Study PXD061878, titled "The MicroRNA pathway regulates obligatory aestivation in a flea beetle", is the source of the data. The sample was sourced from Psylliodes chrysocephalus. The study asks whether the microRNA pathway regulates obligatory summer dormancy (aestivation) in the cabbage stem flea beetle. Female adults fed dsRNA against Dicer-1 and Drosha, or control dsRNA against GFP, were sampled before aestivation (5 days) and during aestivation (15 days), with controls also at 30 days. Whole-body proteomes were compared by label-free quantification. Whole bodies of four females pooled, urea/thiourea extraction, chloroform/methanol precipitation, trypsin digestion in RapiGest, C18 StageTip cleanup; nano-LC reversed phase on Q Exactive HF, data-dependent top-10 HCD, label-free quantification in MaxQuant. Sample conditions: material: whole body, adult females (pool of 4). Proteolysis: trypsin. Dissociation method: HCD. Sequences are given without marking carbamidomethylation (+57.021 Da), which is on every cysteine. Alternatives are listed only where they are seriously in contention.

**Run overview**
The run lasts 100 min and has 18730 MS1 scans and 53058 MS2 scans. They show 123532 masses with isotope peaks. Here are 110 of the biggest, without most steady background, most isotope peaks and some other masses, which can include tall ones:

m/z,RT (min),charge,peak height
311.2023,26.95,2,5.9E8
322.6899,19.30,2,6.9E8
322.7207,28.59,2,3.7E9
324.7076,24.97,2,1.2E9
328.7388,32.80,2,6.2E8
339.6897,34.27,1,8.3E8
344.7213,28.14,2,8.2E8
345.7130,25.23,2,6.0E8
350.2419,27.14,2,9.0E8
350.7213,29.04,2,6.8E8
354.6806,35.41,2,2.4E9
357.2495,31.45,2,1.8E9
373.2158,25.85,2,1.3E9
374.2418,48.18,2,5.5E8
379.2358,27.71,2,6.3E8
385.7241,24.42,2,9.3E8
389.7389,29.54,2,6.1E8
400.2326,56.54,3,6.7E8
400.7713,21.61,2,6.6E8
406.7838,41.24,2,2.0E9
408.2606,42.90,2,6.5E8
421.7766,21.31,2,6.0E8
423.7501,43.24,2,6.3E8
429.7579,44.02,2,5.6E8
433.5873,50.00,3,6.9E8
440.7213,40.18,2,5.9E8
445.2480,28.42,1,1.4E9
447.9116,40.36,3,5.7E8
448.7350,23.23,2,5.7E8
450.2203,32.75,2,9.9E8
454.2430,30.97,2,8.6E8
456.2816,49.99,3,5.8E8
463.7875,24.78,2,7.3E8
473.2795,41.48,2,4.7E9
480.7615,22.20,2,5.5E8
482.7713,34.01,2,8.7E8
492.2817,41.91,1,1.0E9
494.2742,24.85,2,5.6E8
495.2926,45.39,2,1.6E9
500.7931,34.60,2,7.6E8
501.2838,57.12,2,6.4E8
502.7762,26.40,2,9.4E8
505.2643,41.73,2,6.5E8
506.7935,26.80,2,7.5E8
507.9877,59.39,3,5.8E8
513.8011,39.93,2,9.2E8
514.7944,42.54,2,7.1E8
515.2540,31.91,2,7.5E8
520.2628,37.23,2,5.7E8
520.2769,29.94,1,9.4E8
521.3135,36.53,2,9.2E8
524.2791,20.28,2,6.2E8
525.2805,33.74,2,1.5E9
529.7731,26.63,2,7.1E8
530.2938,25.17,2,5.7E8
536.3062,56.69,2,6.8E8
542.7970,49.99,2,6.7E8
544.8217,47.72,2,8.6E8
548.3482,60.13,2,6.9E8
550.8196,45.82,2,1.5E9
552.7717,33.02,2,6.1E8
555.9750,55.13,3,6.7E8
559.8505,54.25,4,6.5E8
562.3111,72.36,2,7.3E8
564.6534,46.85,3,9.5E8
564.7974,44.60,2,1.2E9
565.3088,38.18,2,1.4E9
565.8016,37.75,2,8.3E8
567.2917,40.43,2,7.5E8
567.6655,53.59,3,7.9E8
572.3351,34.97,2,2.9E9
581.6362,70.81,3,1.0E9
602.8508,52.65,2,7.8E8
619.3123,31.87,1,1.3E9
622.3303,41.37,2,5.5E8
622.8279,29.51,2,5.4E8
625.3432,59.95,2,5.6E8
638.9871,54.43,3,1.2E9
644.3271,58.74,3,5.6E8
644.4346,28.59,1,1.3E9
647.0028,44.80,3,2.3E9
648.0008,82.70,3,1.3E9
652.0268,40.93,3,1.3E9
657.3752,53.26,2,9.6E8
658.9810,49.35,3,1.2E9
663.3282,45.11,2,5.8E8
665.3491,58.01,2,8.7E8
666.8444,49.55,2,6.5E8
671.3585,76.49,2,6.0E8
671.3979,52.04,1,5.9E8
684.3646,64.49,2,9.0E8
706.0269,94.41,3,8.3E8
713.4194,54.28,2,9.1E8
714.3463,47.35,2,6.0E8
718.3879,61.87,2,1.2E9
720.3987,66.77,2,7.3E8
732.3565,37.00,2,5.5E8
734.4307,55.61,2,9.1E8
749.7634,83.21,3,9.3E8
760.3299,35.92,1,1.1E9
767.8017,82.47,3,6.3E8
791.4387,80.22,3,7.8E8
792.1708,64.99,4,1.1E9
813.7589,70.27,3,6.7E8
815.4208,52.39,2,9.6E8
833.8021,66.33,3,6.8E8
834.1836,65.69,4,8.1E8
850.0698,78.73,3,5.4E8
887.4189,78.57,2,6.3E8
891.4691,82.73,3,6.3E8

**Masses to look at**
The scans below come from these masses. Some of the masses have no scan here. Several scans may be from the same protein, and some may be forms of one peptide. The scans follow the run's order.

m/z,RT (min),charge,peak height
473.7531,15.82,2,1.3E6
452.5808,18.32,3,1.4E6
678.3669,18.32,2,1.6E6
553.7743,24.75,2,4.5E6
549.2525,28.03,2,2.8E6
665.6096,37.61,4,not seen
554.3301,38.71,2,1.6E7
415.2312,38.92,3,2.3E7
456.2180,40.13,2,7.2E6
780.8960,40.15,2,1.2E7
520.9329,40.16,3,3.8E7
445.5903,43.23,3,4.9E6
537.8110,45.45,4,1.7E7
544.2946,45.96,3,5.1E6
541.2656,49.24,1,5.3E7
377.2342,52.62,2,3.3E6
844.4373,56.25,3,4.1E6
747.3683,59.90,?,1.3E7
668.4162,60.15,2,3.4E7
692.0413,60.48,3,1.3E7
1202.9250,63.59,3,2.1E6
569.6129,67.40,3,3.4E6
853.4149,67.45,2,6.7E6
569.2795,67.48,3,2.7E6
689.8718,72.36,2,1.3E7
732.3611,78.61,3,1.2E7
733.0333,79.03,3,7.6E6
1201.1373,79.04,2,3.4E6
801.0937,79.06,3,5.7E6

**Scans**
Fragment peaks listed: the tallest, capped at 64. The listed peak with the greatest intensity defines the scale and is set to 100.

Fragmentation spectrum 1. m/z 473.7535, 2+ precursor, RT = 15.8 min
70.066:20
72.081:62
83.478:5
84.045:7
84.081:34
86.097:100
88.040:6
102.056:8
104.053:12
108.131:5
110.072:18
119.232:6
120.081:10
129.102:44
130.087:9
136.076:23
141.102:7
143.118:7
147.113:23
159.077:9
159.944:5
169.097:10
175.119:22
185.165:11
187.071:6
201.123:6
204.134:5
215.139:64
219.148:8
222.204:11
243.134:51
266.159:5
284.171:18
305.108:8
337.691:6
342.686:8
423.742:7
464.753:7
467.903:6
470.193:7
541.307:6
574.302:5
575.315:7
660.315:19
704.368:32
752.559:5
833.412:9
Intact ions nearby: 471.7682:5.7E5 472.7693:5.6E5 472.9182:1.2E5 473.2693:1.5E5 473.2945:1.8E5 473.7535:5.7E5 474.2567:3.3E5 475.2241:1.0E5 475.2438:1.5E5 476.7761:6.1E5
Best match: LEYSVAHK
Probability correct: 80%
Alternative assignments: something else, probability 20%
Protein: PCI domain-containing protein (PSYICH_LOCUS8796, A0A9P0CZE2), if the peptide is right
Marked peaks: Imm-V (72.081), Imm-E-H2O (84.045), Imm-K-NH3 (84.081), Imm-L/I (86.097), Imm-E (102.056), Imm-H (110.072), y1-H2O (129.102), y1-NH3 (130.087), Imm-Y (136.076), y1 (147.113), a2 (215.139), b2 (243.134), y2-H2O (266.159), y2 (284.171), y5 (541.307), y6 (704.368), y7 (833.412)

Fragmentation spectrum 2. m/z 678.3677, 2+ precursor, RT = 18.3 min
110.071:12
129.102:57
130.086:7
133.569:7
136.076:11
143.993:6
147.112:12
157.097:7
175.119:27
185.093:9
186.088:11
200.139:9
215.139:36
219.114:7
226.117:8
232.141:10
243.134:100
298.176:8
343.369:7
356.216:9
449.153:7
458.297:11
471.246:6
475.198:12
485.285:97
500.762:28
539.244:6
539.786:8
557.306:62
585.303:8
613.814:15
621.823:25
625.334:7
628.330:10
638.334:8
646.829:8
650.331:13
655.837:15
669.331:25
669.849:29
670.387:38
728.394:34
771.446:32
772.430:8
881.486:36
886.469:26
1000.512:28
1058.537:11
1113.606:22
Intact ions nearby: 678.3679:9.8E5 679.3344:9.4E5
Best match: LELNDTGKPVNR
Probability correct: 99%
Alternative assignments: none close
Protein: VOC domain-containing protein (PSYICH_LOCUS11463, A0A9P0D3L7)
Marked peaks: y1 (175.119), a2 (215.139), b2 (243.134), b3 (356.216), y4 (485.285), y9^2+ (500.762), y10^2+ (557.306), y11^2+ (621.823), precursor-NH3^2+ (669.849), y6 (670.387), y7 (771.446), y8 (886.469), y9 (1000.512), y10 (1113.606)

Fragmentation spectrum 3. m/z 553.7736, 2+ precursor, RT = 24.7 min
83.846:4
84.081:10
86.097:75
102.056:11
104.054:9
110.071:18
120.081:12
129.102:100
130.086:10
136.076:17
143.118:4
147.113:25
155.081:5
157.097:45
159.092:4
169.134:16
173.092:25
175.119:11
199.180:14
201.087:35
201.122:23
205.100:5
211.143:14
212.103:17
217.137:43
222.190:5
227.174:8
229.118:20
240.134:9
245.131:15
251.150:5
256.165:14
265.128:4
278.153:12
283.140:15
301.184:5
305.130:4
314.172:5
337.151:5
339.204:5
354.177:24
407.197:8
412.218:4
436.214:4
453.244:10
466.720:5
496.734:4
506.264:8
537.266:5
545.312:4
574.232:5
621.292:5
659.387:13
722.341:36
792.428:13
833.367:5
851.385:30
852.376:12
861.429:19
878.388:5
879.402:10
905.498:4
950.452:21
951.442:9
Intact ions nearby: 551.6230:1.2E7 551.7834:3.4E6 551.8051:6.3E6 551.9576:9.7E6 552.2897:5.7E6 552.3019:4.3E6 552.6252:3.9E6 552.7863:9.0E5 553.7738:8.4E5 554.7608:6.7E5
Best match: GVVETDVEMK
Probability correct: 99%
Alternative assignments: none close
Protein: PCI domain-containing protein (PSYICH_LOCUS8796, A0A9P0CZE2)
Marked peaks: Imm-K-NH3 (84.081), Imm-E (102.056), Imm-M (104.054), a2 (129.102), y1-NH3 (130.086), y1 (147.113), b2 (157.097), b3 (256.165), y2 (278.153), y3 (407.197), y8-H2O^2+ (466.720), y4 (506.264), y5 (621.292), y6 (722.341), y7-H2O (833.367), y7 (851.385), y8 (950.452)

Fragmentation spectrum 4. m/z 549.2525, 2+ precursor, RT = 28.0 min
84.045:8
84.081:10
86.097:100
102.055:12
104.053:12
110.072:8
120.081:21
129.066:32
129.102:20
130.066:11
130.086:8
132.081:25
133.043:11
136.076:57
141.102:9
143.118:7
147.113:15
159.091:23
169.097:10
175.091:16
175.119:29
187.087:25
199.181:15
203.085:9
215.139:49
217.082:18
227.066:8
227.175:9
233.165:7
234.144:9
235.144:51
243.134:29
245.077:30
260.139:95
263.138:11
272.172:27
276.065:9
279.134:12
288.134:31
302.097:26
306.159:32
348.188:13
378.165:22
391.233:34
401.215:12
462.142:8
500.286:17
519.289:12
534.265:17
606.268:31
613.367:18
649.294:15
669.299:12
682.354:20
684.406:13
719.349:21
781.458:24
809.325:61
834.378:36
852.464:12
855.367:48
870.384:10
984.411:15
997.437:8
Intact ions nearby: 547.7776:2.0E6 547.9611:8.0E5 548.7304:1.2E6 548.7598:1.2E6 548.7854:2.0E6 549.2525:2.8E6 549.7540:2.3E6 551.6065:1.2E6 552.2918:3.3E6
Best match: IEGEFTDMR
Probability correct: 98%
Alternative assignments: none close
Protein: Titin (PSYICH_LOCUS14987, A0A9P0DEZ1)
Marked peaks: Imm-E-H2O (84.045), Imm-L/I (86.097), Imm-E (102.055), Imm-M (104.053), Imm-F (120.081), y1 (175.119), a2 (215.139), b2 (243.134), y2 (306.159), int EFT (378.165), y5 (669.299), y7 (855.367), y8 (984.411)
Likely also present: TWCDWNSK (2+), giving y1 (147.113), y2 (234.144), b2 (288.134), y3 (348.188), y4 (534.265), y5 (649.294), y6 (809.325)

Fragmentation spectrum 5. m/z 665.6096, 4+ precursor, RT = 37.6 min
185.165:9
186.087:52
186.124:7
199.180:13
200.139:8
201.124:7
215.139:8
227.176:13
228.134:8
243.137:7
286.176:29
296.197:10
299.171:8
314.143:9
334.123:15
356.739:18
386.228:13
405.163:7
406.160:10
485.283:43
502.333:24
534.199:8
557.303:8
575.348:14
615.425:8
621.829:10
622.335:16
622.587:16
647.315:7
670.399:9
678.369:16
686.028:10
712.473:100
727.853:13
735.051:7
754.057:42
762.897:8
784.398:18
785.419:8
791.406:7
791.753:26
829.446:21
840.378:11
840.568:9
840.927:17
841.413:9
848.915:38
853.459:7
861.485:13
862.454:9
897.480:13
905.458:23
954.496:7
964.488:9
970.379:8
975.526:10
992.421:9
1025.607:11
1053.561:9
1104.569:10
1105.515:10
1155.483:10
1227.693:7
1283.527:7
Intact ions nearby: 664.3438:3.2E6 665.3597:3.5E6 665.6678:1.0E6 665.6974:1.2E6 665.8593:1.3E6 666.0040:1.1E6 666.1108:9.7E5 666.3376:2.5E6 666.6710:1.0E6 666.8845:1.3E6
Best match: TALLGFKEDEAKLELNDTGKPVNR at M+1
Probability correct: 99%
Alternative assignments: none close
Protein: VOC domain-containing protein (PSYICH_LOCUS11463, A0A9P0D3L7)
Marked peaks: b3 (286.176), y7^2+ (386.228), y4 (485.283), y10^2+ (557.303), y11^2+ (621.829), y22^4+ (622.335), y22^4+ 13C (622.587), y6 (670.399), y12^2+ (678.369), y18^3+ (686.028), y19^3+ (735.051), y20^3+ (754.057), y21^3+ (791.753), y22^3+ (829.446), y17^2+ (964.488)

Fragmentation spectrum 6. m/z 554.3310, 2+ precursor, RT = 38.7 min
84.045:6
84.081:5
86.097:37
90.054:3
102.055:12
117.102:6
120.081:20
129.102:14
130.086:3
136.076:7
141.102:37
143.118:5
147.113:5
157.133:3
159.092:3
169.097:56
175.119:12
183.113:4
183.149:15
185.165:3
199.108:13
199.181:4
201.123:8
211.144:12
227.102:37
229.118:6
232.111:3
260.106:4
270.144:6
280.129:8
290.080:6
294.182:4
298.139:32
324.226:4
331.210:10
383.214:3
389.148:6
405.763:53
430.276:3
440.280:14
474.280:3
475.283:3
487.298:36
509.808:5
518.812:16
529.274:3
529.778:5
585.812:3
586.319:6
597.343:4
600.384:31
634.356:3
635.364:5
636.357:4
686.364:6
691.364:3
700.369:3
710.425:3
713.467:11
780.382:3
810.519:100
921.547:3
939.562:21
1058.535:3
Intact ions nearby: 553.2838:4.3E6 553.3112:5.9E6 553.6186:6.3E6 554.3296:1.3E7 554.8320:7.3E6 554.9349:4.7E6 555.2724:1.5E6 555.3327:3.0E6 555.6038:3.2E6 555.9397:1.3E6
Best match: APEPILGVGVR
Probability correct: 99%
Alternative assignments: none close
Protein: ZP domain-containing protein (PSYICH_LOCUS14046, A0A9P0GLX8)
Marked peaks: Imm-E-H2O (84.045), Imm-L/I (86.097), Imm-E (102.055), a2 (141.102), b2 (169.097), y1 (175.119), int PI-CO (183.149), int PE-CO (199.108), int PI (211.144), int PE (227.102), a3 (270.144), b3-H2O (280.129), b3 (298.139), int PIL (324.226), y3 (331.210), y8^2+ (405.763), y4 (430.276), y5 (487.298), y10-H2O^2+ (509.808), y10^2+ (518.812), y6 (600.384), y7 (713.467), y8 (810.519), y9-H2O (921.547), y9 (939.562)

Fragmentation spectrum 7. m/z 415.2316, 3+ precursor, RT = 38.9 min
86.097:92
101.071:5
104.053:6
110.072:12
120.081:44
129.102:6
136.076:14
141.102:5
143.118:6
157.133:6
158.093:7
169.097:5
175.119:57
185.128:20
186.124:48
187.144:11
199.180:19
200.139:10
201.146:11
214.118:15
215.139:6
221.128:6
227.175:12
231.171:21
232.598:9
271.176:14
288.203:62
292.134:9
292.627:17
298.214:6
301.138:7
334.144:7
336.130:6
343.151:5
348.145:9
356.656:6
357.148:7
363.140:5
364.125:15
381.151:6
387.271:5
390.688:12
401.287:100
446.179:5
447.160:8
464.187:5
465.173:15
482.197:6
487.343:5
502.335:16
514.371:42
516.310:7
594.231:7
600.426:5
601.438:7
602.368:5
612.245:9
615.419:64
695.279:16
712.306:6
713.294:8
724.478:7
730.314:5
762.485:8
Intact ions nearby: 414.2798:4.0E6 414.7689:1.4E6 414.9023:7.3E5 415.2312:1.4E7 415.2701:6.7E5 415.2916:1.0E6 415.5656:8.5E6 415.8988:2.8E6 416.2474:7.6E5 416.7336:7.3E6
Best match: QDHTFTLILR
Probability correct: 99%
Alternative assignments: none close
Protein: PCI domain-containing protein (PSYICH_LOCUS8796, A0A9P0CZE2)
Marked peaks: Imm-L/I (86.097), a1 (101.071), Imm-H (110.072), Imm-F (120.081), y1-NH3 (158.093), y1 (175.119), int TL-CO (187.144), int LI-CO (199.180), y3^2+ (201.146), int TL (215.139), int LI (227.175), b4-H2O^2+ (232.598), y2-NH3 (271.176), y2 (288.203), b6-H2O^2+ (356.656), b6-NH3^2+ (357.148), b3-H2O (363.140), b3-NH3 (364.125), b3 (381.151), y3 (401.287), b4-H2O (464.187), b4-NH3 (465.173), b4 (482.197), y4 (514.371), b5-NH3 (612.245), y5 (615.419), b6-H2O (712.306), b6-NH3 (713.294), b6 (730.314), y6 (762.485)

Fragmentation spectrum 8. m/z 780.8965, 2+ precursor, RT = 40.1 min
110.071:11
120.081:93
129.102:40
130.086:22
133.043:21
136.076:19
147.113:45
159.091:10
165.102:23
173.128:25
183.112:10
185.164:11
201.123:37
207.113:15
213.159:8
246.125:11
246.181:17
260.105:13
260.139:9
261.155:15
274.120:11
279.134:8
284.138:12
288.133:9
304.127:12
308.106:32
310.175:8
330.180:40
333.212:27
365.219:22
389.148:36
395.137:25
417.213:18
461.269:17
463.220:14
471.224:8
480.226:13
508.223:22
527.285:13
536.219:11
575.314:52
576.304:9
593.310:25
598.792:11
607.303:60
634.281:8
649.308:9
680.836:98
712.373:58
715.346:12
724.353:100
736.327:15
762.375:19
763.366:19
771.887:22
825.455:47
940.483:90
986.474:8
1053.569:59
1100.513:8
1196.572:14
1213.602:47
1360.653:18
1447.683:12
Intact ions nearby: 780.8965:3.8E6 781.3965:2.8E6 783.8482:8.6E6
Best match: ISFCLDLHNQSVK
Probability correct: 99%
Alternative assignments: none close
Protein: PCI domain-containing protein (PSYICH_LOCUS8796, A0A9P0CZE2)
Marked peaks: Imm-H (110.071), Imm-F (120.081), y1-H2O (129.102), y1-NH3 (130.086), Imm-C(cam) (133.043), y1 (147.113), a2 (173.128), b2-H2O (183.112), b2 (201.123), int CL-CO (246.125), y2 (246.181), int CL (274.120), int FC (308.106), b3-H2O (330.180), y3 (333.212), int CLD (389.148), int SFC (395.137), y4 (461.269), a4 (480.226), b4 (508.223), y9^2+ (527.285), int FCLD (536.219), y5 (575.314), y10-NH3^2+ (598.792), y10^2+ (607.303), b11-H2O^2+ (649.308), y11^2+ (680.836), y6 (712.373), y12-H2O^2+ (715.346), y12^2+ (724.353), b6 (736.327), precursor-H2O^2+ (771.887), y7 (825.455), y8 (940.483), b8 (986.474), y9 (1053.569), b9 (1100.513), y10-NH3 (1196.572), y10 (1213.602), y11 (1360.653)

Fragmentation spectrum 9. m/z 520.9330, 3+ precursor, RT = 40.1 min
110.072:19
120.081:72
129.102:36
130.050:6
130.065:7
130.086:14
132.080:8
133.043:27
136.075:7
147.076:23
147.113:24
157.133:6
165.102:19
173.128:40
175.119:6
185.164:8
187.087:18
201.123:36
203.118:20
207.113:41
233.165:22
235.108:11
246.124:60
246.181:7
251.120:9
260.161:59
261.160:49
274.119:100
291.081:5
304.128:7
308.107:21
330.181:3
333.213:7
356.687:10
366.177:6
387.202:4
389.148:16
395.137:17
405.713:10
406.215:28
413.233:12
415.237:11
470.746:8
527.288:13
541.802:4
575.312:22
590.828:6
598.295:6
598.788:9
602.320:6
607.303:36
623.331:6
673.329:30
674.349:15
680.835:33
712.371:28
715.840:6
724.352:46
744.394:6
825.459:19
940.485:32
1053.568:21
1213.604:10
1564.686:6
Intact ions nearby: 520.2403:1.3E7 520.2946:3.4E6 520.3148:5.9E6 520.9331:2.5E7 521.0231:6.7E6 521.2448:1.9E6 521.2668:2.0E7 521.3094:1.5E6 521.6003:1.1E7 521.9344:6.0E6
The same neutral mass as scan 8, in a different charge state and at about the same time. Recurring here: scan 8's y7, y8, y9, y9^2+, y10, y10^2+, y11^2+ and y12^2+.
Best match: ISFCLDLHNQSVK
Probability correct: 99%
Alternative assignments: none close
Protein: PCI domain-containing protein (PSYICH_LOCUS8796, A0A9P0CZE2)
Marked peaks: Imm-H (110.072), Imm-F (120.081), y1-H2O (129.102), y1-NH3 (130.086), Imm-C(cam) (133.043), y1 (147.113), a2 (173.128), b2 (201.123), int SF-CO (207.113), int SF (235.108), y2 (246.181), int FC (308.107), b3-H2O (330.181), y3 (333.213), y6^2+ (356.687), int DLH (366.177), int CLD (389.148), int SFC (395.137), y7^2+ (413.233), y8^2+ (470.746), y9^2+ (527.288), y5 (575.312), y10-H2O^2+ (598.295), y10-NH3^2+ (598.788), y10^2+ (607.303), y11^2+ (680.835), y6 (712.371), y12-NH3^2+ (715.840), y12^2+ (724.352), y7 (825.459), y8 (940.485), y9 (1053.568), y10 (1213.604)

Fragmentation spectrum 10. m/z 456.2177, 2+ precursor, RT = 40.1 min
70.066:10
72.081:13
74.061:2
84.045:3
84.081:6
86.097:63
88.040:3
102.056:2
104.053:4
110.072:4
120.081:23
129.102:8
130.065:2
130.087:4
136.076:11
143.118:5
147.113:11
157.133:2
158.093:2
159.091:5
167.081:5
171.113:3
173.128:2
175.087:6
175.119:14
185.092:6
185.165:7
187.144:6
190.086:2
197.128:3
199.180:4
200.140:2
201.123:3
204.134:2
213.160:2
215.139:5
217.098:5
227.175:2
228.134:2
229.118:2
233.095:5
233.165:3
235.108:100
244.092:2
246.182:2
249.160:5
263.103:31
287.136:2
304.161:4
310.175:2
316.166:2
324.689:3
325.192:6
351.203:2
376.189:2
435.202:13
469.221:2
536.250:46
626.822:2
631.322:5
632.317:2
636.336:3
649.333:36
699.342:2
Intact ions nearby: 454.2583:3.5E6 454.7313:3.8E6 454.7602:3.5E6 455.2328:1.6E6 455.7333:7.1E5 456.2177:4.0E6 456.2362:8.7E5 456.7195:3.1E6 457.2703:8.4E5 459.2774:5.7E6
Best match: DFLTMER
Probability correct: 98%
Alternative assignments: none close
Protein: Titin (PSYICH_LOCUS14987, A0A9P0DEZ1)
Marked peaks: Imm-T (74.061), Imm-E-H2O (84.045), Imm-L/I (86.097), a1 (88.040), Imm-E (102.056), Imm-M (104.053), Imm-F (120.081), y1-NH3 (158.093), y1 (175.119), int LT-CO (187.144), int LT-H2O (197.128), int LT (215.139), int TM (233.095), a2 (235.108), b2 (263.103), y2-NH3 (287.136), y2 (304.161), y5-H2O^2+ (316.166), b3 (376.189), y3 (435.202), y4 (536.250), y5-H2O (631.322), y5 (649.333)

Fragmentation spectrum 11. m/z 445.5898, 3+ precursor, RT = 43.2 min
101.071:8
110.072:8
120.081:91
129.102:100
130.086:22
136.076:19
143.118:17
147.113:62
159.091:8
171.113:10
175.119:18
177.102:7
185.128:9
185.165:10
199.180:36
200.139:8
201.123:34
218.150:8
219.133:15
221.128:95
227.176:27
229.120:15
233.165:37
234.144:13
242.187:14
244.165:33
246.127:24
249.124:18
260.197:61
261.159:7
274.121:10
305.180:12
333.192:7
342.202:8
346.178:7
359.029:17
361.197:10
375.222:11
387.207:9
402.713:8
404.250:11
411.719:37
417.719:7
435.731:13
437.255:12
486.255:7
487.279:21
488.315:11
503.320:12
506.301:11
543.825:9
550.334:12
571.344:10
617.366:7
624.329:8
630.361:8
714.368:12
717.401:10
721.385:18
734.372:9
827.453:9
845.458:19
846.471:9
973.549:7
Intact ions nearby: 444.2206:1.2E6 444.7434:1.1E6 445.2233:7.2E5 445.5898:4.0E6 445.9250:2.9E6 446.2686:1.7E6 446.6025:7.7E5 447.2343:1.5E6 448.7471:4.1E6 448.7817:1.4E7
Best match: TFIKEDIIDIK
Probability correct: 99%
Alternative assignments: none close
Protein: Titin (PSYICH_LOCUS14987, A0A9P0DEZ1)
Marked peaks: Imm-F (120.081), y1-H2O (129.102), y1-NH3 (130.086), y1 (147.113), a2 (221.128), y2-H2O (242.187), b2 (249.124), y2 (260.197), int DII (342.202), y3 (375.222), int IKED (486.255), y8^2+ (487.279), y4 (488.315), y9^2+ (543.825), y10^2+ (617.366), b6 (734.372), y7-H2O (827.453), y7 (845.458), y8 (973.549)

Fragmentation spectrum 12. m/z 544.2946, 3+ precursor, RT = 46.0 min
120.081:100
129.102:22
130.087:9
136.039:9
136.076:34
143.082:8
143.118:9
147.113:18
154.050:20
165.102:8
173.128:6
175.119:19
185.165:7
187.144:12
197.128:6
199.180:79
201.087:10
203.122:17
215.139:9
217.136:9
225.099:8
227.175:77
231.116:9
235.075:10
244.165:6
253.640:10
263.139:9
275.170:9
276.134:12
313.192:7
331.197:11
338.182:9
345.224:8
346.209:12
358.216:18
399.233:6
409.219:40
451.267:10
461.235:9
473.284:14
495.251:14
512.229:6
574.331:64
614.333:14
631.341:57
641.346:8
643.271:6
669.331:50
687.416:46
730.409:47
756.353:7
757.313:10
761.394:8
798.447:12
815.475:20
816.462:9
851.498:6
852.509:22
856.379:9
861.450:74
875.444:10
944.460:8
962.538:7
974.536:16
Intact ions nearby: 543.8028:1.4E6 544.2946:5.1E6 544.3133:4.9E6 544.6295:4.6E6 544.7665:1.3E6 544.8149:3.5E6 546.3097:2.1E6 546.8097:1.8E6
Best match: HSLAPYFQLTQAVR
Probability correct: 99%
Alternative assignments: none close
Protein: PCI domain-containing protein (PSYICH_LOCUS8796, A0A9P0CZE2)
Marked peaks: Imm-F (120.081), Imm-Y (136.076), y1 (175.119), b2 (225.099), b5^2+ (253.640), b3 (338.182), y3 (345.224), y7-H2O^2+ (399.233), b4 (409.219), y4 (473.284), y5 (574.331), b6 (669.331), y6 (687.416), y7-NH3 (798.447), y7 (815.475), b8 (944.460), y8 (962.538)

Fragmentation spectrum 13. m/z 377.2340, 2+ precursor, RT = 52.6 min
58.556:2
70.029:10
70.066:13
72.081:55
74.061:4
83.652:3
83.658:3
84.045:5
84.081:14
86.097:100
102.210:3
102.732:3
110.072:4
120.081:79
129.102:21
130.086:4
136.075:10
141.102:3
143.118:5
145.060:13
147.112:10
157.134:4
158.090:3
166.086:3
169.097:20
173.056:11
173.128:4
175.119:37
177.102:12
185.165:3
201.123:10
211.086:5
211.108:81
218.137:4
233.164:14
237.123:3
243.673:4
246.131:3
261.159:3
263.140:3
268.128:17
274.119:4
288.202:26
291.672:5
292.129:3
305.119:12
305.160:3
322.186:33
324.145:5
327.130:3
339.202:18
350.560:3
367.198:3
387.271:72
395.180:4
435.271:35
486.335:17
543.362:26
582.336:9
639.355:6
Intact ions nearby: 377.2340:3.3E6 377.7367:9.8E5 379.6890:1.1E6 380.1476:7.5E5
Best match: LN(-nh3)GVVLR
Probability correct: 60%
Alternative assignments: something else, probability 40%
Protein: PCI domain-containing protein (PSYICH_LOCUS8796, A0A9P0CZE2), if the peptide is right
Marked peaks: Imm-V (72.081), Imm-L/I (86.097), y1-NH3 (158.090), y1 (175.119), b2 (211.108), y4^2+ (243.673), b3 (268.128), y2 (288.202), a4 (339.202), b4 (367.198), y3 (387.271), y4 (486.335), y5 (543.362)

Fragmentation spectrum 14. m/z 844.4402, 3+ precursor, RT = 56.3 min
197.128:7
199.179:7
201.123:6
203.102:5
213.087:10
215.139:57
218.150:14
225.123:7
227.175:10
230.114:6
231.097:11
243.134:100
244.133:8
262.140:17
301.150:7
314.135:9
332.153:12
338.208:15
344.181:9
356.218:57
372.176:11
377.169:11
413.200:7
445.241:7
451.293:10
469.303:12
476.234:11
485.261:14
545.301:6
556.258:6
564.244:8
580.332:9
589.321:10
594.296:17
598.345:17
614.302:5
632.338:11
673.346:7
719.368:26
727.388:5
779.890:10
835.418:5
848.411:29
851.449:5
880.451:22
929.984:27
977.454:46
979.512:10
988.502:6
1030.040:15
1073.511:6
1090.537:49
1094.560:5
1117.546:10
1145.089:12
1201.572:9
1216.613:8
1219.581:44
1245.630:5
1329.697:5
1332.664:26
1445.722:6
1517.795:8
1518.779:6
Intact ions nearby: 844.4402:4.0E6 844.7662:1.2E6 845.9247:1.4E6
Best match: IETETVVNQSTLVEHYVIVDDK
Probability correct: 90%
Alternative assignments: none close
Protein: Titin (PSYICH_LOCUS14987, A0A9P0DEZ1)
Marked peaks: a2 (215.139), b2-H2O (225.123), b2 (243.134), y2-H2O (244.133), y2 (262.140), b3 (344.181), y3 (377.169), y4 (476.234), b5-H2O (556.258), y5 (589.321), b6 (673.346), y7 (851.449), y15^2+ (880.451), y16^2+ (929.984), y17^2+ (979.512), y8 (988.502), y18^2+ (1030.040), y19^2+ (1094.560), y9 (1117.546), y20^2+ (1145.089), y10 (1216.613), y11 (1329.697), y13 (1517.795)

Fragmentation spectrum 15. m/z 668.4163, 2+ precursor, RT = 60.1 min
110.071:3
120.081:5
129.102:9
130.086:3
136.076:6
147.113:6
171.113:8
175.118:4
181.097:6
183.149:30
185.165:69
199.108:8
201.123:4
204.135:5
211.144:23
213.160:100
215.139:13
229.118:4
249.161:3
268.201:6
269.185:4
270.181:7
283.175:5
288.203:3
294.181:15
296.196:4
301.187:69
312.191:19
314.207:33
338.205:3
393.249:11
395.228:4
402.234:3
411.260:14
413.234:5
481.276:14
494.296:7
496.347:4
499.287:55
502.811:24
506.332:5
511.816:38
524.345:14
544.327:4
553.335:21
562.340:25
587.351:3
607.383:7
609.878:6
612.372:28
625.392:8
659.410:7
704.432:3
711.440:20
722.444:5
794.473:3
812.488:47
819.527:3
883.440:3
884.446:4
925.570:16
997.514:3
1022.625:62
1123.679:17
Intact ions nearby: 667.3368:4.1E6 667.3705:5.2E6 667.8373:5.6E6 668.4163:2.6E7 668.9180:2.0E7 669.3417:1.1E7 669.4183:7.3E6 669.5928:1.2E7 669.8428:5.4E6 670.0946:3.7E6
Best match: VLTPLTVLPTPGK
Probability correct: 99%
Alternative assignments: none close
Protein: VOC domain-containing protein (PSYICH_LOCUS11463, A0A9P0D3L7)
Marked peaks: y1-H2O (129.102), y1-NH3 (130.086), y1 (147.113), int TP-CO (171.113), int TP-H2O (181.097), int PL-CO (183.149), a2 (185.165), int TP (199.108), int TV (201.123), y2 (204.135), int PL (211.144), b2 (213.160), int LT (215.139), y3-H2O (283.175), int LTP-H2O (294.181), b3-H2O (296.196), y3 (301.187), int LTP (312.191), b3 (314.207), b4-H2O (393.249), y4 (402.234), b4 (411.260), y5-H2O (481.276), a5 (496.347), y5 (499.287), y10-H2O^2+ (502.811), b5-H2O (506.332), y10^2+ (511.816), b5 (524.345), y11-H2O^2+ (553.335), y11^2+ (562.340), b6-H2O (607.383), y12-H2O^2+ (609.878), y6 (612.372), b6 (625.392), precursor-H2O^2+ (659.410), y7 (711.440), y8-H2O (794.473), y8 (812.488), b8-H2O (819.527), y9 (925.570), y10 (1022.625), y11 (1123.679)

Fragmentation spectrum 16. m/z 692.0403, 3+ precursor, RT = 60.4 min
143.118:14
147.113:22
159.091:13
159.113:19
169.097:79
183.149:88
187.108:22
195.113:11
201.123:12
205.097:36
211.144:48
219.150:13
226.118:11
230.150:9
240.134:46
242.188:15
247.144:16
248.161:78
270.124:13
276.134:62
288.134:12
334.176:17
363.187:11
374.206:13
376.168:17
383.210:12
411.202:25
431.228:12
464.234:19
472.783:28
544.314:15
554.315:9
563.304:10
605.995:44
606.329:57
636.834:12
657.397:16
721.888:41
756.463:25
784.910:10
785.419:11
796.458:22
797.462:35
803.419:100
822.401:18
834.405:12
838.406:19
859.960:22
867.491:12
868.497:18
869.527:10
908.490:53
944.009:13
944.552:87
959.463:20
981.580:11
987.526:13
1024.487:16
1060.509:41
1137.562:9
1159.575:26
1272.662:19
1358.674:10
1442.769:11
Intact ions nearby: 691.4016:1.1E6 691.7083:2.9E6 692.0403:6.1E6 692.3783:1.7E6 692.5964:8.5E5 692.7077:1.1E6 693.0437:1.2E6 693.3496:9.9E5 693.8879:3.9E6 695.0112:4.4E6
Best match: VSAPIYGLLVTHMQVTDTK at M+1
Probability correct: 99%
Alternative assignments: none close
Protein: ZP domain-containing protein (PSYICH_LOCUS14046, A0A9P0GLX8)
Marked peaks: y1 (147.113), a2 (159.113), b2-H2O (169.097), int PI-CO (183.149), b2 (187.108), int VT (201.123), int PI (211.144), a3 (230.150), b3-H2O (240.134), y2 (248.161), int IYG (334.176), y3 (363.187), int PIY (374.206), int PIYG (431.228), y4 (464.234), int PIYGL (544.314), y5 (563.304), y16^3+ (605.995), y16^3+ 13C (606.329), y11^2+ (636.834), int PIYGLL (657.397), y13^2+ (721.888), y14^2+ (803.419), y7 (822.401), y15^2+ (859.960), y16^2+ (908.490), y17^2+ (944.009), y8 (959.463), y18^2+ (987.526), y9 (1060.509), y10 (1159.575), y11 (1272.662), y13 (1442.769)

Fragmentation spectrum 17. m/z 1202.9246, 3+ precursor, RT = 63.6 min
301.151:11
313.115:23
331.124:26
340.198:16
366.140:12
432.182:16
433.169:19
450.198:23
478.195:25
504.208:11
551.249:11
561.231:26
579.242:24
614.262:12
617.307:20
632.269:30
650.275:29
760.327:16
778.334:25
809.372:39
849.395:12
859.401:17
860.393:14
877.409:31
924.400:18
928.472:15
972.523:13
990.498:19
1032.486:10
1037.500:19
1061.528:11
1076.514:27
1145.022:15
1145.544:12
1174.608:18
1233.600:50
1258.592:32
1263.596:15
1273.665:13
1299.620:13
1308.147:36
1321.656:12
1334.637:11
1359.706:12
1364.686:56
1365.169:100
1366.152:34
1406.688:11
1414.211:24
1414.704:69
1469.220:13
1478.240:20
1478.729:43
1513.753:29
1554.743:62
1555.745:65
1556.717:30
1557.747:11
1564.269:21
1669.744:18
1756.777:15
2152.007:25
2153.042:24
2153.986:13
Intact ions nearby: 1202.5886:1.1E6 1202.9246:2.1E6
Best match: unidentified

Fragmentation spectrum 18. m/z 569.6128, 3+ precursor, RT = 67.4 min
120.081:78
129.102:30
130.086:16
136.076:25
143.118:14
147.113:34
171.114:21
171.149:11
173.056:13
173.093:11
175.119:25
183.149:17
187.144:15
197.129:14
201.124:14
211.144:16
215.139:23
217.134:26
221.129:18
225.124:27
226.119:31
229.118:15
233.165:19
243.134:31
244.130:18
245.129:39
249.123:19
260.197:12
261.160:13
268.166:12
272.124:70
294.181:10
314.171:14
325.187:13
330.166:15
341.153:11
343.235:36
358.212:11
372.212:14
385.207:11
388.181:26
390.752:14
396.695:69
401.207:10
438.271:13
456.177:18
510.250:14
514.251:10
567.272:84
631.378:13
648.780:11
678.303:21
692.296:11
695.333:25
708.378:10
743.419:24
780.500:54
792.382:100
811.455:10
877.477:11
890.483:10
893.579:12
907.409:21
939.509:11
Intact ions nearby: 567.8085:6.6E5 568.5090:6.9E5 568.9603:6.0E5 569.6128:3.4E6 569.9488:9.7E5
Best match: DGVIEATLDPQGGFMR at M+1
Probability correct: 99%
Alternative assignments: none close
Protein: PCI domain-containing protein (PSYICH_LOCUS8796, A0A9P0CZE2)
Marked peaks: Imm-F (120.081), b2 (173.056), y1 (175.119), a3 (244.130), b3 (272.124), int IEA (314.171), int TLD (330.166), b4 (385.207), y7-NH3^2+ (388.181), y7^2+ (396.695), y4 (510.250), b5 (514.251), y5 (567.272), y6-NH3 (678.303), y6 (695.333), y7 (792.382), y8 (907.409)

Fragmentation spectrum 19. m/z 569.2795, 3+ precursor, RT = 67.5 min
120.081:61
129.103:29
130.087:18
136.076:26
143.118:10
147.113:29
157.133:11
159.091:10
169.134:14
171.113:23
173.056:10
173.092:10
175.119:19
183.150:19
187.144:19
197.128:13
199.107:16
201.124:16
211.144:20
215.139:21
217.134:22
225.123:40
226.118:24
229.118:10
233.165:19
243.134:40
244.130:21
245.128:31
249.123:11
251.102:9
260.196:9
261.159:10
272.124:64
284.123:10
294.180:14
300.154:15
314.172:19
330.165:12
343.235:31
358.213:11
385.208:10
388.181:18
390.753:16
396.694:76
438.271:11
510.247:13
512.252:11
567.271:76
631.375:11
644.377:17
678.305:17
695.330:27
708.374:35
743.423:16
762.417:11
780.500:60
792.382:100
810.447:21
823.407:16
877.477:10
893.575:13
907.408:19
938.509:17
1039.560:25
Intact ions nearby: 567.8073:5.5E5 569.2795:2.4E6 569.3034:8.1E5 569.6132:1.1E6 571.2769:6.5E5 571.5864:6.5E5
Best match: DGVIEATLDPQGGFMR
Probability correct: 99%
Alternative assignments: none close
Protein: PCI domain-containing protein (PSYICH_LOCUS8796, A0A9P0CZE2)
Marked peaks: Imm-F (120.081), b2 (173.056), y1 (175.119), a3 (244.130), b3 (272.124), int IEA (314.172), int TLD (330.165), b4 (385.208), y7-NH3^2+ (388.181), y7^2+ (396.694), y4 (510.247), y5 (567.271), y6-NH3 (678.305), y6 (695.330), y7 (792.382), y8 (907.408)

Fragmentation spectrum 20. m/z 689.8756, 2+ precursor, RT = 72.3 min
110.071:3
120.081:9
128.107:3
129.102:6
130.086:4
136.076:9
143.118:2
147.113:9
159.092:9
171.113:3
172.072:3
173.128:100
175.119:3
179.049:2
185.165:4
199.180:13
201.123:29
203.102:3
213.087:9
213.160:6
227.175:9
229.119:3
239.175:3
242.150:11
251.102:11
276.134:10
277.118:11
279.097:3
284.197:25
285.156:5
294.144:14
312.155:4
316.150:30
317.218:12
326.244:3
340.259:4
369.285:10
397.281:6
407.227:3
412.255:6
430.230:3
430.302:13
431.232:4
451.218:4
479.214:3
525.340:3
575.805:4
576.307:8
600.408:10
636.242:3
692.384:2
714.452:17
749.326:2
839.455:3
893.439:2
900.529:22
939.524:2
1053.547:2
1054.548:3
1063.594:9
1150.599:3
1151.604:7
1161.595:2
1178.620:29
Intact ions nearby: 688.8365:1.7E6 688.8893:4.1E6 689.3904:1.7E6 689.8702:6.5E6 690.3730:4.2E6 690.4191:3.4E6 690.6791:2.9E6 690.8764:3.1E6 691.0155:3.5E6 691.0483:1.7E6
Best match: SIDYWNGILGLK
Probability correct: 99%
Alternative assignments: none close
Protein: VOC domain-containing protein (PSYICH_LOCUS11463, A0A9P0D3L7)
Marked peaks: y1-H2O (129.102), y1-NH3 (130.086), Imm-Y (136.076), int GI-CO (143.118), y1 (147.113), Imm-W (159.092), int GI (171.113), int NG (172.072), a2 (173.128), int IL-CO (199.180), b2 (201.123), int IL (227.175), int ID (229.119), int DY-CO (251.102), int DY (279.097), int GIL (284.197), int NGI (285.156), b3 (316.150), y3 (317.218), int ILGL (397.281), y4 (430.302), a4 (451.218), b4 (479.214), y6 (600.408), y7 (714.452), y8 (900.529), y9 (1063.594), y10-NH3 (1161.595), y10 (1178.620)

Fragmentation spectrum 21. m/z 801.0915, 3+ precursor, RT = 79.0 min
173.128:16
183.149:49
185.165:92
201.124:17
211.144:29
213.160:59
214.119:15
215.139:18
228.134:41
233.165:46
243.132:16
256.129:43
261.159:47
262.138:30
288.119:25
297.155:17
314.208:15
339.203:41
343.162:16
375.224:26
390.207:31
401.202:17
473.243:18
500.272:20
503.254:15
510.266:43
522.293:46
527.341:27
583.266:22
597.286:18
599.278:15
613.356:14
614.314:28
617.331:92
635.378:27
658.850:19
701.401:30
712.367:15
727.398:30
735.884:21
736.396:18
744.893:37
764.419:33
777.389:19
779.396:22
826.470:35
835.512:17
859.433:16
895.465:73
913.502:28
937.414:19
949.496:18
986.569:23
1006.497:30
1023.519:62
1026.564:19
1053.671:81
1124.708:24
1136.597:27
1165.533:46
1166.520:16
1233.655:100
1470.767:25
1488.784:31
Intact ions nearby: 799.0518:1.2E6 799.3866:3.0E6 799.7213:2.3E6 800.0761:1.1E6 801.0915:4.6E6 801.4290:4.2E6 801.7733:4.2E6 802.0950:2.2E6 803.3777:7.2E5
Best match: LVTGELNVSPGTPLQMEIFLDK
Probability correct: 99%
Alternative assignments: none close
Protein: ZP domain-containing protein (PSYICH_LOCUS14046, A0A9P0GLX8)
Marked peaks: int VT-CO (173.128), int PL-CO (183.149), a2 (185.165), int VT (201.124), int PL (211.144), b2 (213.160), int NV (214.119), int EL-CO (215.139), int LN (228.134), int IF-CO (233.165), int EL (243.132), int PGT (256.129), int IF (261.159), y2 (262.138), int TGE (288.119), b3 (314.208), int PLQ (339.203), int SPGT (343.162), y3 (375.224), int TGEL (401.202), b5 (500.272), y8-H2O^2+ (503.254), y4 (522.293), b6 (613.356), y10^2+ (617.331), y5 (635.378), y11-H2O^2+ (658.850), int PLQMEI (712.367), b7 (727.398), y13-H2O^2+ (735.884), y13^2+ (744.893), y6 (764.419), b8 (826.470), y7 (895.465), b9 (913.502), y8-NH3 (1006.497), y8 (1023.519), y9 (1136.597), y10 (1233.655), y13-H2O (1470.767), y13 (1488.784)
Likely also present: HVPENSICVEIAPTGLLQAILK (3+), giving b7 (777.389), b8 (937.414), y10 (1053.671), y11 (1124.708), b10 (1165.533)

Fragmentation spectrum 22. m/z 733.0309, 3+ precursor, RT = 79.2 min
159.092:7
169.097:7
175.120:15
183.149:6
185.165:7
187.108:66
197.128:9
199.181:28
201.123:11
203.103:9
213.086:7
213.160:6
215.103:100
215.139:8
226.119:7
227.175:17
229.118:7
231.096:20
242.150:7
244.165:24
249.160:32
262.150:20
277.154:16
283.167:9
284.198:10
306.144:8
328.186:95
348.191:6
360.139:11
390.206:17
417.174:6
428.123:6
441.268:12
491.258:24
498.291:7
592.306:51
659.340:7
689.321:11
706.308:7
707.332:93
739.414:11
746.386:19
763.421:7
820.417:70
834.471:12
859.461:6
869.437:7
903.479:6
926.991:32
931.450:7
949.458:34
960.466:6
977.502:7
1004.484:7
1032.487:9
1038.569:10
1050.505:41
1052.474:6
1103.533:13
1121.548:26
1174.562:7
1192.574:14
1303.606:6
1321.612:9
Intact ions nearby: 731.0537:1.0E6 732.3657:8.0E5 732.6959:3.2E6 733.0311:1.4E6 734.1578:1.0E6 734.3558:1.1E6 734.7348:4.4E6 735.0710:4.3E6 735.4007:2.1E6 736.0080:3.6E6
Best match: DVLLGFTEEAATELDTTQSR at M+1
Probability correct: 99%
Alternative assignments: none close
Protein: PCI domain-containing protein (PSYICH_LOCUS8796, A0A9P0CZE2)
Marked peaks: y1 (175.120), int VL-CO (185.165), a2 (187.108), int LL-CO (199.181), int LD-CO (201.123), int TT (203.103), int TE-H2O (213.086), int VL (213.160), b2 (215.103), int LL (227.175), int LD (229.118), int TE (231.096), y2 (262.150), int LLG (284.198), int GFT (306.144), b3 (328.186), int TEE (360.139), y3 (390.206), b4 (441.268), y4 (491.258), b5 (498.291), y5 (592.306), y6-H2O (689.321), y6 (707.332), y7 (820.417), y8-H2O (931.450), y8 (949.458), b9 (1004.484), y9-H2O (1032.487), y9 (1050.505), y10-H2O (1103.533), y10 (1121.548), y11-H2O (1174.562), y11 (1192.574), y12-H2O (1303.606), y12 (1321.612)

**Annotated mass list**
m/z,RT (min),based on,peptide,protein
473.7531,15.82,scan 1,LEYSVAHK (uncertain),"PCI domain-containing protein (A0A9P0CZE2), if the peptide is right"
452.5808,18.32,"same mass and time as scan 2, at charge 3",LELNDTGKPVNR,VOC domain-containing protein (A0A9P0D3L7)
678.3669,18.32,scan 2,LELNDTGKPVNR,VOC domain-containing protein (A0A9P0D3L7)
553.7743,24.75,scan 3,GVVETDVEMK,PCI domain-containing protein (A0A9P0CZE2)
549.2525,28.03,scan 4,IEGEFTDMR,Titin (A0A9P0DEZ1)
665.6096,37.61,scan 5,TALLGFKEDEAKLELNDTGKPVNR at M+1,VOC domain-containing protein (A0A9P0D3L7)
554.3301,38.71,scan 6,APEPILGVGVR,ZP domain-containing protein (A0A9P0GLX8)
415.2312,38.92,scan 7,QDHTFTLILR,PCI domain-containing protein (A0A9P0CZE2)
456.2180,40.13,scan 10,DFLTMER,Titin (A0A9P0DEZ1)
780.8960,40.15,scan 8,ISFCLDLHNQSVK,PCI domain-containing protein (A0A9P0CZE2)
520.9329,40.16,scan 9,ISFCLDLHNQSVK,PCI domain-containing protein (A0A9P0CZE2)
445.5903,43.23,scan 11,TFIKEDIIDIK,Titin (A0A9P0DEZ1)
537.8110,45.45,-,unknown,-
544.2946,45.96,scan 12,HSLAPYFQLTQAVR,PCI domain-containing protein (A0A9P0CZE2)
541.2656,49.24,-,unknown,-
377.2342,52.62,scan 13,LN(-nh3)GVVLR (uncertain),"PCI domain-containing protein (A0A9P0CZE2), if the peptide is right"
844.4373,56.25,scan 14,IETETVVNQSTLVEHYVIVDDK,Titin (A0A9P0DEZ1)
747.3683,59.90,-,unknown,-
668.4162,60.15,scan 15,VLTPLTVLPTPGK,VOC domain-containing protein (A0A9P0D3L7)
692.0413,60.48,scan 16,VSAPIYGLLVTHMQVTDTK at M+1,ZP domain-containing protein (A0A9P0GLX8)
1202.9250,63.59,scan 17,unknown,-
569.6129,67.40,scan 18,DGVIEATLDPQGGFMR at M+1,PCI domain-containing protein (A0A9P0CZE2)
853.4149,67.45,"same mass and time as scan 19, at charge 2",DGVIEATLDPQGGFMR,PCI domain-containing protein (A0A9P0CZE2)
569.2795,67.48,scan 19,DGVIEATLDPQGGFMR,PCI domain-containing protein (A0A9P0CZE2)
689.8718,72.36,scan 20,SIDYWNGILGLK,VOC domain-containing protein (A0A9P0D3L7)
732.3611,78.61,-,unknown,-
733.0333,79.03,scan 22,DVLLGFTEEAATELDTTQSR at M+1,PCI domain-containing protein (A0A9P0CZE2)
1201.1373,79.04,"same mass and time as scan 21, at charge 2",LVTGELNVSPGTPLQMEIFLDK,ZP domain-containing protein (A0A9P0GLX8)
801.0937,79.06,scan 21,LVTGELNVSPGTPLQMEIFLDK,ZP domain-containing protein (A0A9P0GLX8)

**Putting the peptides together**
- Scans 2, 5, 15 and 20: 4 peptides of VOC domain-containing protein (PSYICH_LOCUS11463, A0A9P0D3L7). These scans cover residues 151-162, 170-193 and 223-235 of its 286 residues.
- Scans 3, 7, 8, 9, 12, 18, 19 and 22: 6 peptides of PCI domain-containing protein (PSYICH_LOCUS8796, A0A9P0CZE2). These scans cover residues 2-11, 88-107, 311-324, 344-353, 400-415 and 436-448 of its 490 residues. Scans 1 and 13 may belong here too.
- Scans 4, 10, 11 and 14: 4 peptides of Titin (PSYICH_LOCUS14987, A0A9P0DEZ1). These scans cover residues 654-660, 742-763, 956-966 and 2933-2941 of its 3732 residues.
- Scans 6, 16 and 21: 3 peptides of ZP domain-containing protein (PSYICH_LOCUS14046, A0A9P0GLX8). These scans cover residues 157-167 and 172-212 of its 392 residues.